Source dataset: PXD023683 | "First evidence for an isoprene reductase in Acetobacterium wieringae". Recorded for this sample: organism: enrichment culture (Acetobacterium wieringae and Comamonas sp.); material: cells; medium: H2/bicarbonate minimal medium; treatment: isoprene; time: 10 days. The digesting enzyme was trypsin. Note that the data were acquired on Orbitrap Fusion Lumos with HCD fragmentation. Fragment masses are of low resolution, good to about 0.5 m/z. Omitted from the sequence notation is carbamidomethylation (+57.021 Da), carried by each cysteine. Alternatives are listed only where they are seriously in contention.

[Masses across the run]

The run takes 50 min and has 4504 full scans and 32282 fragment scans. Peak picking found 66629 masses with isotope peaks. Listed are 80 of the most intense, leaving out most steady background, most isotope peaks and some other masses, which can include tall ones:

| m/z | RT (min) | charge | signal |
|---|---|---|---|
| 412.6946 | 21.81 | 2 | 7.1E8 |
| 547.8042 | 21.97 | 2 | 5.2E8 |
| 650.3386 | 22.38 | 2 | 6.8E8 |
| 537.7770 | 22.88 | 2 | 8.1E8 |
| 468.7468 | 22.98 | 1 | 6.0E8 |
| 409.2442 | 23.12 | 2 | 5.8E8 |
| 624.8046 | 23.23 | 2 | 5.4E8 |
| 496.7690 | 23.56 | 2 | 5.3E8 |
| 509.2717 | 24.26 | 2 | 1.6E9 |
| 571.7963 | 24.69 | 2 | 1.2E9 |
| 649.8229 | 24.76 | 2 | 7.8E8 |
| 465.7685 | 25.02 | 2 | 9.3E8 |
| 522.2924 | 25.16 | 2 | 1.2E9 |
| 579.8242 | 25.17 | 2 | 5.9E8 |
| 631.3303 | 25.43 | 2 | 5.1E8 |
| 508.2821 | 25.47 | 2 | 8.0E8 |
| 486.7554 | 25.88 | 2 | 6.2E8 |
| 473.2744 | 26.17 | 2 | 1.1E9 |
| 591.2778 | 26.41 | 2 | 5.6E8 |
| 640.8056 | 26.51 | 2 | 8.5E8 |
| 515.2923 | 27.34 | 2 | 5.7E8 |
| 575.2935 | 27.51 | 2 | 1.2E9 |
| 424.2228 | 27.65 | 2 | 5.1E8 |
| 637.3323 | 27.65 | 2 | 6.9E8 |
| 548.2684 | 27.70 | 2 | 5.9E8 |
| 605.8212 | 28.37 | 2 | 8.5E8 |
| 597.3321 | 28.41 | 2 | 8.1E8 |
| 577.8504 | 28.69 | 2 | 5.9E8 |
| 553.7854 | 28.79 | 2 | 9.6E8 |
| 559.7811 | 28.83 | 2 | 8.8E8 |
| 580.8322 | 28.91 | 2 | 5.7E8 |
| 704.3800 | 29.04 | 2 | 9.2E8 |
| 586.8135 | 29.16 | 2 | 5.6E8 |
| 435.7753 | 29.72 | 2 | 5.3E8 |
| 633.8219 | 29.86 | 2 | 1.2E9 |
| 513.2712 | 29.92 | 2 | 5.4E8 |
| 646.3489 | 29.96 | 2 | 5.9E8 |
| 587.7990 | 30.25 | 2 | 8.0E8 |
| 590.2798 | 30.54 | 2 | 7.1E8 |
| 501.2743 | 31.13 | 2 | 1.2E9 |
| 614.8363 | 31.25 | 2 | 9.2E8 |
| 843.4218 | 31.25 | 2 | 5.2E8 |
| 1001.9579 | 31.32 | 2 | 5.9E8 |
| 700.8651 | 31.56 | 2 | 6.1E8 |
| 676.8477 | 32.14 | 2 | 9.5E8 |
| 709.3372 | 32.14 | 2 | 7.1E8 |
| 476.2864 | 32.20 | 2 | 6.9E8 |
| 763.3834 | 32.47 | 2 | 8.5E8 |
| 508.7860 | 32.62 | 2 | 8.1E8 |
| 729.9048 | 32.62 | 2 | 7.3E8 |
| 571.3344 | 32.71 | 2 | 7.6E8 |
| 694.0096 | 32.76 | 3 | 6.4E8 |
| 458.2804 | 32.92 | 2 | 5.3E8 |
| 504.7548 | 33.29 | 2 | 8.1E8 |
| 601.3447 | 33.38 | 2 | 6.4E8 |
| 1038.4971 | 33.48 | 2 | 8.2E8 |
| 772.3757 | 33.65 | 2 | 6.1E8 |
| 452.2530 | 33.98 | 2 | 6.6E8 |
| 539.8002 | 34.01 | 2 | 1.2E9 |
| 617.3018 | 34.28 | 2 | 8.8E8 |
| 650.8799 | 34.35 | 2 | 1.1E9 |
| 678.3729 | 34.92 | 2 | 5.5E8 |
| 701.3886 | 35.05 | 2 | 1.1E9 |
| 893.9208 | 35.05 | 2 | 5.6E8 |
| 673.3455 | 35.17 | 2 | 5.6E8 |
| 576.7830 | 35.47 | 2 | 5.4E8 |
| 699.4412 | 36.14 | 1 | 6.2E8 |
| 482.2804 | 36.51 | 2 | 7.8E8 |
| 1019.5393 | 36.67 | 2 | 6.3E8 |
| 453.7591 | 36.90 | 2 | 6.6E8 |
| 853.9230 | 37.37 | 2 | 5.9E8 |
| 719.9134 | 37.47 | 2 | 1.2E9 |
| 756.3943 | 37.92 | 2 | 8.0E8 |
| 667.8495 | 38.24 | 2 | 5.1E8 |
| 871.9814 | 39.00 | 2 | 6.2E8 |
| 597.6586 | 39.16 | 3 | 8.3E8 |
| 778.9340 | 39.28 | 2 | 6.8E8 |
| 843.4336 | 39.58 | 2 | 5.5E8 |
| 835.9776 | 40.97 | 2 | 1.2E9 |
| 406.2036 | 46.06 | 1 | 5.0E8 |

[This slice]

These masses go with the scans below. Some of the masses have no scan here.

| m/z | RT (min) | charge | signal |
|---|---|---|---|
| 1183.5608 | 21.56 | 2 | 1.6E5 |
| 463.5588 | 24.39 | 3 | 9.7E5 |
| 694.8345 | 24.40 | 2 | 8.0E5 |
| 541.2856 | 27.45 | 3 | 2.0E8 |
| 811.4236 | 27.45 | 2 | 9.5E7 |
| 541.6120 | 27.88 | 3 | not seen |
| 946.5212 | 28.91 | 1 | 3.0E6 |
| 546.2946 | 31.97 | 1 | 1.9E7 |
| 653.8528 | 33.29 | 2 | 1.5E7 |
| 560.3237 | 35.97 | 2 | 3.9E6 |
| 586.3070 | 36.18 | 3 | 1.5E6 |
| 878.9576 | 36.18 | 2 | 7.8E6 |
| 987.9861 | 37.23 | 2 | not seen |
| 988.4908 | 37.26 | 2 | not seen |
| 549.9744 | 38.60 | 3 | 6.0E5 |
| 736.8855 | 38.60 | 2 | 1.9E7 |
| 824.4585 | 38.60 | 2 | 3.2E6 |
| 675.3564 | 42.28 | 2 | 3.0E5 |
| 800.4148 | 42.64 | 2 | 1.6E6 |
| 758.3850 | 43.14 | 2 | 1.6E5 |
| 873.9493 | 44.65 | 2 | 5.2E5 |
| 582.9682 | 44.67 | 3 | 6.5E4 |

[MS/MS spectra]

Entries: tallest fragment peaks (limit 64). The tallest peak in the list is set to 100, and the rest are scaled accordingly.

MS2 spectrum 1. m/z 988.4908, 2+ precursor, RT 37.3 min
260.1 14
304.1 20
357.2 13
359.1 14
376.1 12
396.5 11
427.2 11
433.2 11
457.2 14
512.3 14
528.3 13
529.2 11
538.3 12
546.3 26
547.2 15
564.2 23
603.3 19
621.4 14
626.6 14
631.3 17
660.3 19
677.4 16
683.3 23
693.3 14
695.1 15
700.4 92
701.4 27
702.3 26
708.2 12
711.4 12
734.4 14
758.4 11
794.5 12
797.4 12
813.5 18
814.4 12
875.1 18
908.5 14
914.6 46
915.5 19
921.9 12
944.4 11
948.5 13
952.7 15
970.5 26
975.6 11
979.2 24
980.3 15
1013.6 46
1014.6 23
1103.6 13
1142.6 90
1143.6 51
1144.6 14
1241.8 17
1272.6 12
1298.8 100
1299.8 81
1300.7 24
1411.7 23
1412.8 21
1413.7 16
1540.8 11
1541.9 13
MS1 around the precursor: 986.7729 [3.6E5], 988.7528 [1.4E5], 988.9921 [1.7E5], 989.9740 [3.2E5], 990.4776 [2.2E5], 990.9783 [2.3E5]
Assignments:
603.3  y_5
700.4  y_6
813.5  y_7
914.6  y_8
1013.6  y_9
1142.6  y_10
1241.8  y_11
621.4  y_11²⁺
1298.8  y_12
1411.7  y_13
1540.8  y_14
564.2  b_5
677.4  b_6
734.4  b_7
683.3  y_6-NH3
546.3  b_5-H2O
304.1  b_3 or y_2
944.4  b_9-H2O or y_17²⁺
979.2  prec-H2O²⁺
701.4  y_6 13C
814.4  y_7 13C
915.5  y_8 13C
1014.6  y_9 13C
1143.6  y_10 13C
1299.8  y_12 13C
1412.8  y_13 13C
1541.9  y_14 13C
Possible identities:
1. STDMEIGVEVTIPAEVER selected as M+1: 98%

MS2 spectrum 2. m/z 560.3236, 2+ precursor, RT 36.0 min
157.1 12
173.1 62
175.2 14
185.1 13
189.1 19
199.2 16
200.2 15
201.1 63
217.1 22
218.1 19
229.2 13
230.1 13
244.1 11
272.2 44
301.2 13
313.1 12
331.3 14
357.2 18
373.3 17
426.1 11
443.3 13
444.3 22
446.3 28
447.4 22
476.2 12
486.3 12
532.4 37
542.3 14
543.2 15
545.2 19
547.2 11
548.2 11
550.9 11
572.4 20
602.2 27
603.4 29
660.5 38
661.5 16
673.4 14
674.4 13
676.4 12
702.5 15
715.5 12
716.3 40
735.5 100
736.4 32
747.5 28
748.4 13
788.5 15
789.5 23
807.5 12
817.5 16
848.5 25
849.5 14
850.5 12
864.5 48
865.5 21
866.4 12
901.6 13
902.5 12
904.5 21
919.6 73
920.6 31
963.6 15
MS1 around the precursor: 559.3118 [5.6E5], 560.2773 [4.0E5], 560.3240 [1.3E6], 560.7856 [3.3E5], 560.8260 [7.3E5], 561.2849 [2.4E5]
Assignments:
373.3  y_3
444.3  y_4
572.4  y_5
735.5  y_6
848.5  y_7
919.6  y_8
201.1  b_2
272.2  b_3
676.4  b_6
747.5  b_7
173.1  a_2
244.1  a_3
357.2  a_4
736.4  y_6 13C
748.4  b_7 13C
849.5  y_7 13C
920.6  y_8 13C
Possible identities:
1. AEAIYQALLK: 99%

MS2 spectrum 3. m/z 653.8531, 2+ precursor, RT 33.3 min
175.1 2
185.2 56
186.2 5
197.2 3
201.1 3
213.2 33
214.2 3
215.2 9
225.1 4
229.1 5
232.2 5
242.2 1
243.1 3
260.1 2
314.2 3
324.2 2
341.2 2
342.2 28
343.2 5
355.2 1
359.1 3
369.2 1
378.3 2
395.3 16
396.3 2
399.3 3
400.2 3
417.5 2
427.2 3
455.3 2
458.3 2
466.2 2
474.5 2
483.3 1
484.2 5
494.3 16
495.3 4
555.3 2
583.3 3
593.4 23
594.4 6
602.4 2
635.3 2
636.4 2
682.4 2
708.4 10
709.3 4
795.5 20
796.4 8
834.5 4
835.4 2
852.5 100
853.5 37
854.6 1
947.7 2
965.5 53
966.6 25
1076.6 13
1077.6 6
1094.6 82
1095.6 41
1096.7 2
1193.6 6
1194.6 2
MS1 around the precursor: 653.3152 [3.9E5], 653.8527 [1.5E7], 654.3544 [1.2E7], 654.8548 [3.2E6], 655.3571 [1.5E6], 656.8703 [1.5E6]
Assignments:
175.1  y_1
232.2  y_2
395.3  y_3
593.4  y_5
708.4  y_6
852.5  y_8
965.5  y_9
1094.6  y_10
1193.6  y_11
213.2  b_2
342.2  b_3
455.3  b_4
215.2  y_2-NH3
378.3  y_3-NH3
834.5  y_8-H2O
1076.6  y_10-H2O
324.2  b_3-H2O
185.2  a_2
314.2  a_3
494.3  y_4 or b_5-H2O
795.5  y_7 or b_8-H2O
396.3  y_3 13C
594.4  y_5 13C
709.3  y_6 13C
853.5  y_8 13C
966.6  y_9 13C
1095.6  y_10 13C
1194.6  y_11 13C
Possible identities:
1. LVELGSDVVYGR: 99%

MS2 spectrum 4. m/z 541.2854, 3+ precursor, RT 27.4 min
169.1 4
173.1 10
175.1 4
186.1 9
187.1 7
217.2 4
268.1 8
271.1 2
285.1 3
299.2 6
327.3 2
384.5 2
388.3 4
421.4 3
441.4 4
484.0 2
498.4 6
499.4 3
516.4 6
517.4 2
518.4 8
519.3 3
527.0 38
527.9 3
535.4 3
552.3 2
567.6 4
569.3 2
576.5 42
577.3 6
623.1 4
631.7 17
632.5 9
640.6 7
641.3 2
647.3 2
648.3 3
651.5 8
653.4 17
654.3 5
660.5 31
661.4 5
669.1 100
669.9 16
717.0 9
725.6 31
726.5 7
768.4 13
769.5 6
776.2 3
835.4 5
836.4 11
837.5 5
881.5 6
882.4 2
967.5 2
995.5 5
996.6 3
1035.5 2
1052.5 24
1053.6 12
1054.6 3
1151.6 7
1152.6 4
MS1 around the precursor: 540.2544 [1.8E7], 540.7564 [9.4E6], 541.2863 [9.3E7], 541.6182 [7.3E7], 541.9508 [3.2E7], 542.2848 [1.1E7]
Assignments:
175.1  y_1
388.3  y_3
516.4  y_4
653.4  y_5
768.4  y_6
881.5  y_7
441.4  y_7²⁺
995.5  y_8
1052.5  y_9
527.0  y_9²⁺
1151.6  y_10
576.5  y_10²⁺
640.6  y_11²⁺
669.1  y_12²⁺
725.6  y_13²⁺
173.1  b_2
1035.5  y_9-NH3
268.1  b_3-H2O
552.3  b_6-H2O
836.4  b_9-H2O
631.7  y_11-H2O²⁺ or y_11-NH3²⁺
517.4  y_4 13C
654.3  y_5 13C
769.5  y_6 13C
882.4  y_7 13C
996.6  y_8 13C
1053.6  y_9 13C
1152.6  y_10 13C
Possible identities:
1. ATIGQVGNLDHQNVR: 99%

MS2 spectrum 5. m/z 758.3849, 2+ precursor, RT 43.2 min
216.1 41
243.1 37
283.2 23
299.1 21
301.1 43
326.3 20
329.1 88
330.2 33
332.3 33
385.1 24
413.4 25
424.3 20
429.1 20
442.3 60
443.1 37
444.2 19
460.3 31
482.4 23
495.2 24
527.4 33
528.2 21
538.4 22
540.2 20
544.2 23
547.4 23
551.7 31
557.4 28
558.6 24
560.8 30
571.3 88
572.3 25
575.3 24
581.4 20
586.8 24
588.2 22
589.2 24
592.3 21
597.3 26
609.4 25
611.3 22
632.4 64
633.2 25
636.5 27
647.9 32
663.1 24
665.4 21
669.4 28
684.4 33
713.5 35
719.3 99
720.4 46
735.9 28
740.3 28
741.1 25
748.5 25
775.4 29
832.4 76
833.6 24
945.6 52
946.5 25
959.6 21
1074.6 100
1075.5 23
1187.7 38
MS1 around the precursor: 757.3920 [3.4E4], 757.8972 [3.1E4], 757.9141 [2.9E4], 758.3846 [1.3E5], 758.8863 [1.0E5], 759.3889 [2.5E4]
Assignments:
332.3  y_3
460.3  y_4
575.3  y_5
632.4  y_6
719.3  y_7
832.4  y_8
945.6  y_9
1074.6  y_10
1187.7  y_11
216.1  b_2
329.1  b_3
442.3  b_4
571.3  b_5
684.4  b_6
557.4  y_5-H2O
424.3  b_4-H2O
301.1  a_3
572.3  b_5 13C
633.2  y_6 13C
720.4  y_7 13C
833.6  y_8 13C
946.5  y_9 13C
1075.5  y_10 13C
Possible identities:
1. [+43.0058]-DGLIEILSGDQANK: 85%
2. anything else: 15%

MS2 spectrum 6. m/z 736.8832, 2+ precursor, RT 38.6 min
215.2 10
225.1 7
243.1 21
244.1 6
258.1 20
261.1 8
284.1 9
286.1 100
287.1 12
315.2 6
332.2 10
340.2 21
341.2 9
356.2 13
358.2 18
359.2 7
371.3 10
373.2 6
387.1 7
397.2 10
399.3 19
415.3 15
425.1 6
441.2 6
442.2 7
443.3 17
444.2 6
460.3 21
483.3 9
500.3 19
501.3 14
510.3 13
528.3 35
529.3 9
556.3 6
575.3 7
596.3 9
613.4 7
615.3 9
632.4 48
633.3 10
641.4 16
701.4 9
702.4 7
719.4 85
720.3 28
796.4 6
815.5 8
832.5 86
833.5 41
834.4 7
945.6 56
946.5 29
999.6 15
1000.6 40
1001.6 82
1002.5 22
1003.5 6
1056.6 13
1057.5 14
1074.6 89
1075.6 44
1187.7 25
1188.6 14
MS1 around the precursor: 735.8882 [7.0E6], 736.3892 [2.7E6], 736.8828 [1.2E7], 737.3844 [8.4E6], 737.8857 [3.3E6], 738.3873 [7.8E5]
Compared with scan 5, the neutral mass is about 43.00 Da lighter. The peaks in common include scan 5's y_4, y_5, y_6, y_7, y_8, y_9, y_10 and y_11. Moved by the same mass: that scan's b_3 to 286.1, b_4 to 399.3, b_5 to 528.3, b_6 to 641.4.
Assignments:
261.1  y_2
332.2  y_3
460.3  y_4
575.3  y_5
632.4  y_6
719.4  y_7
832.5  y_8
945.6  y_9
1074.6  y_10
1187.7  y_11
286.1  b_3
399.3  b_4
528.3  b_5
641.4  b_6
243.1  y_2-H2O
315.2  y_3-NH3
443.3  y_4-NH3
615.3  y_6-NH3
701.4  y_7-H2O
815.5  y_8-NH3
1056.6  y_10-H2O
1057.5  y_10-NH3
510.3  b_5-H2O
258.1  a_3
371.3  a_4
500.3  a_5
613.4  a_6
444.2  y_4-NH3 13C
529.3  b_5 13C
633.3  y_6 13C
720.3  y_7 13C
833.5  y_8 13C
946.5  y_9 13C
1075.6  y_10 13C
1188.6  y_11 13C
Possible identities:
1. DGLIEILSGDQANK: 99%

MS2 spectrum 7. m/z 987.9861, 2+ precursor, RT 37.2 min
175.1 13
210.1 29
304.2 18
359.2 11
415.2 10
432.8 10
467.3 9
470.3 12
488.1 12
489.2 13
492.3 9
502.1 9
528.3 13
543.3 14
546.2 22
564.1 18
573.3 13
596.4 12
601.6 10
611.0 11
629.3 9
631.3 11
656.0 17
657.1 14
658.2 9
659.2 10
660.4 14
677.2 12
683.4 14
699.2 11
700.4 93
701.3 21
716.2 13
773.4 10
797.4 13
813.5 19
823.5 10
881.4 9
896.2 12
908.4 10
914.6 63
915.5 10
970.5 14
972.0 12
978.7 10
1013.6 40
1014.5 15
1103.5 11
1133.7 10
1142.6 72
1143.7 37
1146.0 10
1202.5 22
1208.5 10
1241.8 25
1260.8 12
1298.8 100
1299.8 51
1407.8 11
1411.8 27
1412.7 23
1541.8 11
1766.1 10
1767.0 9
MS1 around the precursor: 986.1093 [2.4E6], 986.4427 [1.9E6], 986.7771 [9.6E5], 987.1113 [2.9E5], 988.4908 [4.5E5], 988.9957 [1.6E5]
Assignments:
175.1  y_1
700.4  y_6
813.5  y_7
914.6  y_8
1013.6  y_9
1142.6  y_10
1241.8  y_11
1298.8  y_12
1411.8  y_13
564.1  b_5
683.4  y_6-NH3
546.2  b_5-H2O
304.2  b_3 or y_2
701.3  y_6 13C
915.5  y_8 13C
1014.5  y_9 13C
1143.7  y_10 13C
1299.8  y_12 13C
1412.7  y_13 13C
Possible identities:
1. STDMEIGVEVTIPAEVER: 98%

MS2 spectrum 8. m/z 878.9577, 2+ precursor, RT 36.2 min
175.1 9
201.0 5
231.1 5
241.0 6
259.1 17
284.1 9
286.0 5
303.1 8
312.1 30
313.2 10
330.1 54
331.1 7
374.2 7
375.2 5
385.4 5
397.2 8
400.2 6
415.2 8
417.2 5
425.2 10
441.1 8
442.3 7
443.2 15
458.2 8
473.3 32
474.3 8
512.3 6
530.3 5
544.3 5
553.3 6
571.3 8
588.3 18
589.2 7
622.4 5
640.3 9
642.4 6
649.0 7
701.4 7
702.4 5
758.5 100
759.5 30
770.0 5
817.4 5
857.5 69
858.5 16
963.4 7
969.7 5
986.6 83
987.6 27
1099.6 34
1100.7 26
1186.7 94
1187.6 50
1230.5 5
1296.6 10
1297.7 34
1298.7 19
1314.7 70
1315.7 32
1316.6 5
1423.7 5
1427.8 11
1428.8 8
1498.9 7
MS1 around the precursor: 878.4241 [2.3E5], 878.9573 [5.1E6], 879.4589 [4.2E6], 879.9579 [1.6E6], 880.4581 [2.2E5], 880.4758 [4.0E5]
Assignments:
175.1  y_1
303.1  y_2
374.2  y_3
473.3  y_4
588.3  y_5
701.4  y_6
758.5  y_7
857.5  y_8
986.6  y_9
1099.6  y_10
1186.7  y_11
1314.7  y_12
1427.8  y_13
1498.9  y_14
259.1  b_2
330.1  b_3
443.2  b_4
1296.6  y_12-H2O
1297.7  y_12-NH3
649.0  y_12-H2O²⁺
241.0  b_2-H2O
312.1  b_3-H2O
425.2  b_4-H2O
553.3  b_5-H2O
640.3  b_6-H2O
231.1  a_2
415.2  a_4
474.3  y_4 13C
589.2  y_5 13C
759.5  y_7 13C
858.5  y_8 13C
987.6  y_9 13C
1100.7  y_10 13C
1187.6  y_11 13C
1298.7  y_12-NH3 13C
1315.7  y_12 13C
1428.8  y_13 13C
Possible identities:
1. EEAIQSLEVGIDVAQR: 99%

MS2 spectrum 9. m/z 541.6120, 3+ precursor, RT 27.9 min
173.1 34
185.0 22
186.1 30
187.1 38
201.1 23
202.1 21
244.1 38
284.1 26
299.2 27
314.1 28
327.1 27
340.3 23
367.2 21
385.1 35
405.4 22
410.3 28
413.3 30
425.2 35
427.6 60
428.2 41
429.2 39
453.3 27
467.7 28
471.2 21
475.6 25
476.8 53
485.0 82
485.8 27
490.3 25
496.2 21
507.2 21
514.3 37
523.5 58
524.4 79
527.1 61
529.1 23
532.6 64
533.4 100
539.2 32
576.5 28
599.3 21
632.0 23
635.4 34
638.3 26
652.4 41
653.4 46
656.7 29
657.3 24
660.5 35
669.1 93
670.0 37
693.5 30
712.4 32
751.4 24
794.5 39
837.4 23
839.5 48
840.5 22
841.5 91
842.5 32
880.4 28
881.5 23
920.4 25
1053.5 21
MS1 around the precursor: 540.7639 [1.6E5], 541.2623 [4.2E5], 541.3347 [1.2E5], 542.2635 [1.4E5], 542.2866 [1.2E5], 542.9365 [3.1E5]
Compared with scan 4, the neutral mass is about 0.98 Da heavier. The peaks in common include that scan's b_2, y_5 and y_9²⁺.
Assignments:
653.4  y_5
1053.5  y_9
527.1  y_9²⁺
173.1  b_2
471.2  b_5
314.1  b_7²⁺
428.2  b_9²⁺
635.4  y_5-H2O
751.4  y_6-NH3
632.0  y_11-H2O²⁺
453.3  b_5-H2O
476.8  b_10-H2O²⁺
327.1  y_5²⁺ or y_8-H2O³⁺
Possible identities:
1. ATIGQVGN[+0.9840]LDHQNVR: 95%

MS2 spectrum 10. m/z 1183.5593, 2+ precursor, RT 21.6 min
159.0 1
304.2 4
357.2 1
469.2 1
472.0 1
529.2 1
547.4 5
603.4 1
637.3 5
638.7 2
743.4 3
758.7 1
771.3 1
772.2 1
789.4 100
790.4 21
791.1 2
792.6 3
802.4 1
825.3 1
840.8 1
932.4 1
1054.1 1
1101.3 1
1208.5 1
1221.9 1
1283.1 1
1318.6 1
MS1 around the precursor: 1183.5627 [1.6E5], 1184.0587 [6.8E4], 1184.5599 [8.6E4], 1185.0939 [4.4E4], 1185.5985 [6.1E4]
Assignments:
304.2  y_2
547.4  y_4
789.4  b_7
790.4  b_7 13C
Possible identities:
1. DLMGDWAKQFQIALDSQDER: 40%
2. EQVQETVSSIGALAGGMTDTSER: 10%
3. anything else: 50%

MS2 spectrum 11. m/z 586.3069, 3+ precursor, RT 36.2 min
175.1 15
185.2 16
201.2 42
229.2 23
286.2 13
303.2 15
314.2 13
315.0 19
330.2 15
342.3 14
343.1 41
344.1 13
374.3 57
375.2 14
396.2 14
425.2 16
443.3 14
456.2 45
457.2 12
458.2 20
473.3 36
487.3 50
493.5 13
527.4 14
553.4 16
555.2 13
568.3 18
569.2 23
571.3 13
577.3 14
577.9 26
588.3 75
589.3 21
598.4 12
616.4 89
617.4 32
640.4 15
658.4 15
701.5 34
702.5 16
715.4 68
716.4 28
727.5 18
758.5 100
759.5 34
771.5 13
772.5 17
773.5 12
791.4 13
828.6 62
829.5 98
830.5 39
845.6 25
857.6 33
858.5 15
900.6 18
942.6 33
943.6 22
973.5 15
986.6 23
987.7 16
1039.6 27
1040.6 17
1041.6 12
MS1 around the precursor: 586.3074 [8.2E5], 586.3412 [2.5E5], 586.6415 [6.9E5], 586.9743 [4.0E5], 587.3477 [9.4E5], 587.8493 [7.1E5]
The same neutral mass as scan 8, in a different charge state and at about the same time. The peaks in common include that scan's y_2, y_3, y_4, y_5, y_6, y_7, y_8 and y_9.
Assignments:
175.1  y_1
303.2  y_2
374.3  y_3
473.3  y_4
588.3  y_5
701.5  y_6
758.5  y_7
857.6  y_8
986.6  y_9
330.2  b_3
443.3  b_4
571.3  b_5
658.4  b_6
771.5  b_7
900.6  b_8
553.4  b_5-H2O
640.4  b_6-H2O
286.2  y_2-NH3 or b_5²⁺
375.2  y_3 13C
589.3  y_5 13C
702.5  y_6 13C
759.5  y_7 13C
858.5  y_8 13C
987.7  y_9 13C
Possible identities:
1. EEAIQSLEVGIDVAQR: 99%

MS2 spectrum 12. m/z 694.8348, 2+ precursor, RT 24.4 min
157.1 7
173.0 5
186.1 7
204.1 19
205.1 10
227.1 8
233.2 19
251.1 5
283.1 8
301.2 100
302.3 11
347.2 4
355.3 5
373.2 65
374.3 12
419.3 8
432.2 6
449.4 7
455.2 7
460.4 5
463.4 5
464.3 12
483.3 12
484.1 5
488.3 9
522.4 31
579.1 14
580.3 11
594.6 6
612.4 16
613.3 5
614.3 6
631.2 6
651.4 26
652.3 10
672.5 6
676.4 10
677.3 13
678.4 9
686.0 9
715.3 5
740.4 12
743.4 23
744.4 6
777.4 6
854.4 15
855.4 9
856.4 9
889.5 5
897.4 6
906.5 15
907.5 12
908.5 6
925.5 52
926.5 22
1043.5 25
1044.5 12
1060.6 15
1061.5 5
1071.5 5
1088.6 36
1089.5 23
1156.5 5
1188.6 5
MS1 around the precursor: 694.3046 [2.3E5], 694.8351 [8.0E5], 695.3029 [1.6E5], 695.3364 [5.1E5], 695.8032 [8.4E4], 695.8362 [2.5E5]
Assignments:
204.1  y_2
301.2  y_3
464.3  y_4
777.4  y_7
906.5  y_8
1043.5  y_9
522.4  y_9²⁺
1156.5  y_10
579.1  y_10²⁺
233.2  b_2
483.3  b_4
612.4  b_5
740.4  b_6
854.4  b_7
925.5  b_8
1088.6  b_9
889.5  y_8-NH3
1071.5  b_9-NH3
455.2  a_4
897.4  a_8
1060.6  a_9
686.0  prec-H2O²⁺
484.1  b_4 13C
613.3  b_5 13C
855.4  b_7 13C
926.5  b_8 13C
1044.5  y_9 13C
1089.5  b_9 13C
Possible identities:
1. TMIHEQNAYPGK: 99%

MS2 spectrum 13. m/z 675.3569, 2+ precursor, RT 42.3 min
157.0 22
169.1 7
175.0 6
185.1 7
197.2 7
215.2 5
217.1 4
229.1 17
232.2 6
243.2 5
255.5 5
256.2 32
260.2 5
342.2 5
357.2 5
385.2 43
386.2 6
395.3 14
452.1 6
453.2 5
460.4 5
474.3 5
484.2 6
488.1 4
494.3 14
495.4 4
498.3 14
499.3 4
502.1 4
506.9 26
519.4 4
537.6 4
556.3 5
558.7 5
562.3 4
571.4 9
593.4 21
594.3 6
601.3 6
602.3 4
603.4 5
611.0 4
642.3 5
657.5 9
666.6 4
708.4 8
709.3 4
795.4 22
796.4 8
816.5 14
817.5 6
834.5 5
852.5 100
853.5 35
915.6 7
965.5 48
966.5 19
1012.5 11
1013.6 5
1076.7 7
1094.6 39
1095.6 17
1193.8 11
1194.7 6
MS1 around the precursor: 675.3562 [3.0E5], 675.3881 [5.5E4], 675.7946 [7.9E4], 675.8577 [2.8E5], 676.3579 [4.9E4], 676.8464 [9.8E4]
Relative to scan 3, the neutral mass is about 43.01 Da heavier. Recurring here: that scan's y_2, y_3, y_5, y_6, y_8, y_9, y_10 and y_11. Moved by the same mass: that scan's b_2 to 256.2, b_3 to 385.2, b_4 to 498.3.
Assignments:
175.0  y_1
232.2  y_2
395.3  y_3
494.3  y_4
593.4  y_5
708.4  y_6
795.4  y_7
852.5  y_8
965.5  y_9
1094.6  y_10
1193.8  y_11
157.0  b_1
256.2  b_2
385.2  b_3
498.3  b_4
642.3  b_6
215.2  y_2-NH3
834.5  y_8-H2O
357.2  a_3
666.6  prec-H2O²⁺
386.2  b_3 13C
495.4  y_4 13C
499.3  b_4 13C
594.3  y_5 13C
709.3  y_6 13C
796.4  y_7 13C
853.5  y_8 13C
966.5  y_9 13C
1095.6  y_10 13C
1194.7  y_11 13C
Possible identities:
1. [+43.0058]-LVELGSDVVYGR: 90%

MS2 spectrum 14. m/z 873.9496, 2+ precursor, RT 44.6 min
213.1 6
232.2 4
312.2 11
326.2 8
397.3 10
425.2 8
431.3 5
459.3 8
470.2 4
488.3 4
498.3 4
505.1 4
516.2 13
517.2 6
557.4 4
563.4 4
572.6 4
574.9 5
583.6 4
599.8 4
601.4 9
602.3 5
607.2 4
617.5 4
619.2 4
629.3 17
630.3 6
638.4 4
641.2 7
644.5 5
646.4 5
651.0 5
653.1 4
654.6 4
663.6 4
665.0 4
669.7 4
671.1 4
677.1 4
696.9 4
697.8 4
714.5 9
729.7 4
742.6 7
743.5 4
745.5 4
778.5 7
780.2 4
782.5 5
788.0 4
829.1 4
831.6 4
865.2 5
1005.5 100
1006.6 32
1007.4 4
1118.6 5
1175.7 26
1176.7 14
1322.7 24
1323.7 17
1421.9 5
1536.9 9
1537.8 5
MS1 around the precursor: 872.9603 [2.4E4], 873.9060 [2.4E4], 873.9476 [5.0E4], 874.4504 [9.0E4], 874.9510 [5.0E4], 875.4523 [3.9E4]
Assignments:
232.2  y_2
646.4  y_6
1005.5  y_9
1118.6  y_10
1175.7  y_11
1322.7  y_12
1421.9  y_13
1536.9  y_14
326.2  b_3
425.2  b_4
629.3  b_6
397.3  a_4
601.4  a_6
714.5  a_7
630.3  b_6 13C
1006.6  y_9 13C
1176.7  y_11 13C
1323.7  y_12 13C
1537.8  y_14 13C
Possible identities:
1. IPDVFGIPMMTLAEGR: 99%

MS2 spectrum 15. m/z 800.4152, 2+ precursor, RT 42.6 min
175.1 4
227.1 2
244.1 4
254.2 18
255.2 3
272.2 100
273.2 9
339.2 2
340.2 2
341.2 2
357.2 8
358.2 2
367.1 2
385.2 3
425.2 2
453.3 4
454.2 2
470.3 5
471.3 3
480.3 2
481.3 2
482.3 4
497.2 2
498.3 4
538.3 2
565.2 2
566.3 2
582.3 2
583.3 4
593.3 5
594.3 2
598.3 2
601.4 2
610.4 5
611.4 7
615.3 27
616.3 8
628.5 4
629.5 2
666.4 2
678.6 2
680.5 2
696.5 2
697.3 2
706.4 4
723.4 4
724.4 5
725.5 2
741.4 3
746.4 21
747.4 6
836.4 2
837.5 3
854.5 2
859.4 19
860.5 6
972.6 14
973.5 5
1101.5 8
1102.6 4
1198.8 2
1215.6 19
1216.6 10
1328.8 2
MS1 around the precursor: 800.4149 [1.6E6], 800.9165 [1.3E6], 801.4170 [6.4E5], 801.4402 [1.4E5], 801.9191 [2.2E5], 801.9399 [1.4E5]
Assignments:
175.1  y_1
615.3  y_5
746.4  y_6
859.4  y_7
972.6  y_8
1101.5  y_9
1215.6  y_10
385.2  b_4
628.5  b_6
741.4  b_7
854.5  b_8
598.3  y_5-NH3
482.3  b_5-NH3
610.4  b_6-H2O
611.4  b_6-NH3
723.4  b_7-H2O
724.4  b_7-NH3
837.5  b_8-NH3
357.2  a_4
254.2  b_3-H2O or y_2-H2O
272.2  y_2 or b_3
616.3  y_5 13C
629.5  b_6 13C
725.5  b_7-NH3 13C
747.4  y_6 13C
860.5  y_7 13C
973.5  y_8 13C
1102.6  y_9 13C
1216.6  y_10 13C
Possible identities:
1. GTLINELLMPMDPR: 99%

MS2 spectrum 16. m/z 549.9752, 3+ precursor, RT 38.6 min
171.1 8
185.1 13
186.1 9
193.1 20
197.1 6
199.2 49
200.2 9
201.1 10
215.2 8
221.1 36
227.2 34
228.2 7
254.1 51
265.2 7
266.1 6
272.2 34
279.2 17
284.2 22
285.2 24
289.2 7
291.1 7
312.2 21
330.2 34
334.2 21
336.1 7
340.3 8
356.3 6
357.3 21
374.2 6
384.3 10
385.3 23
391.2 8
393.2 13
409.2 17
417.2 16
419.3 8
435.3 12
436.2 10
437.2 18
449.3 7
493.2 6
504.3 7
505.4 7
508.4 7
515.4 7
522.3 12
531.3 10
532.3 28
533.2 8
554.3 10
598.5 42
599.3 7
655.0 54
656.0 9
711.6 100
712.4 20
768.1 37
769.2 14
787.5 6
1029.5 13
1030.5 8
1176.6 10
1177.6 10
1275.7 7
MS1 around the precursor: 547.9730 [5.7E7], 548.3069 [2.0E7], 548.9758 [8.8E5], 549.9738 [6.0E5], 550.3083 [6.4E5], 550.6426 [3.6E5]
Assignments:
393.2  y_3
197.1  y_3²⁺
508.4  y_4
598.5  y_10²⁺
655.0  y_11²⁺
437.2  y_11³⁺
711.6  y_12²⁺
768.1  y_13²⁺
227.2  b_2
340.3  b_3
435.3  b_4-H2O
504.3  b_9-H2O²⁺
199.2  a_2
312.2  a_3 or y_5²⁺
Possible identities:
1. ILLLGPDRFDDFVK: 99%

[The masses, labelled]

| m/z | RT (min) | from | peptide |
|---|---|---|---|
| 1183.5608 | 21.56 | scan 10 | DLMGDWAKQFQIALDSQDER (only a guess) |
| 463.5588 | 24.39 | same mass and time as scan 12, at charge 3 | TMIHEQNAYPGK |
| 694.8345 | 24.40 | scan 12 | TMIHEQNAYPGK |
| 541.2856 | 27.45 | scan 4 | ATIGQVGNLDHQNVR |
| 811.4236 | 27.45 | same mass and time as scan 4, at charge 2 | ATIGQVGNLDHQNVR |
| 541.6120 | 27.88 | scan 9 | ATIGQVGN[+0.9840]LDHQNVR |
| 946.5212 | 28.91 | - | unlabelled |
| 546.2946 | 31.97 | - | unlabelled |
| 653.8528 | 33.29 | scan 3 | LVELGSDVVYGR |
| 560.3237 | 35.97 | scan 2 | AEAIYQALLK |
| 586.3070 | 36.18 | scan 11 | EEAIQSLEVGIDVAQR |
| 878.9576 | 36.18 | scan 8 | EEAIQSLEVGIDVAQR |
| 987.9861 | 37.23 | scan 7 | STDMEIGVEVTIPAEVER |
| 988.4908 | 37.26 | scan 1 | STDMEIGVEVTIPAEVER selected as M+1 |
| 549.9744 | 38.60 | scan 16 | ILLLGPDRFDDFVK |
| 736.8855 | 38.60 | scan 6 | DGLIEILSGDQANK |
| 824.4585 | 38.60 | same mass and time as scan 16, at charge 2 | ILLLGPDRFDDFVK |
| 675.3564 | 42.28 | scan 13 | [+43.0058]-LVELGSDVVYGR |
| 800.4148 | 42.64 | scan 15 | GTLINELLMPMDPR |
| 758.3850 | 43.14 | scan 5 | [+43.0058]-DGLIEILSGDQANK |
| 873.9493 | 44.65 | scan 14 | IPDVFGIPMMTLAEGR |
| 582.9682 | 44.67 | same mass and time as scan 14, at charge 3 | IPDVFGIPMMTLAEGR |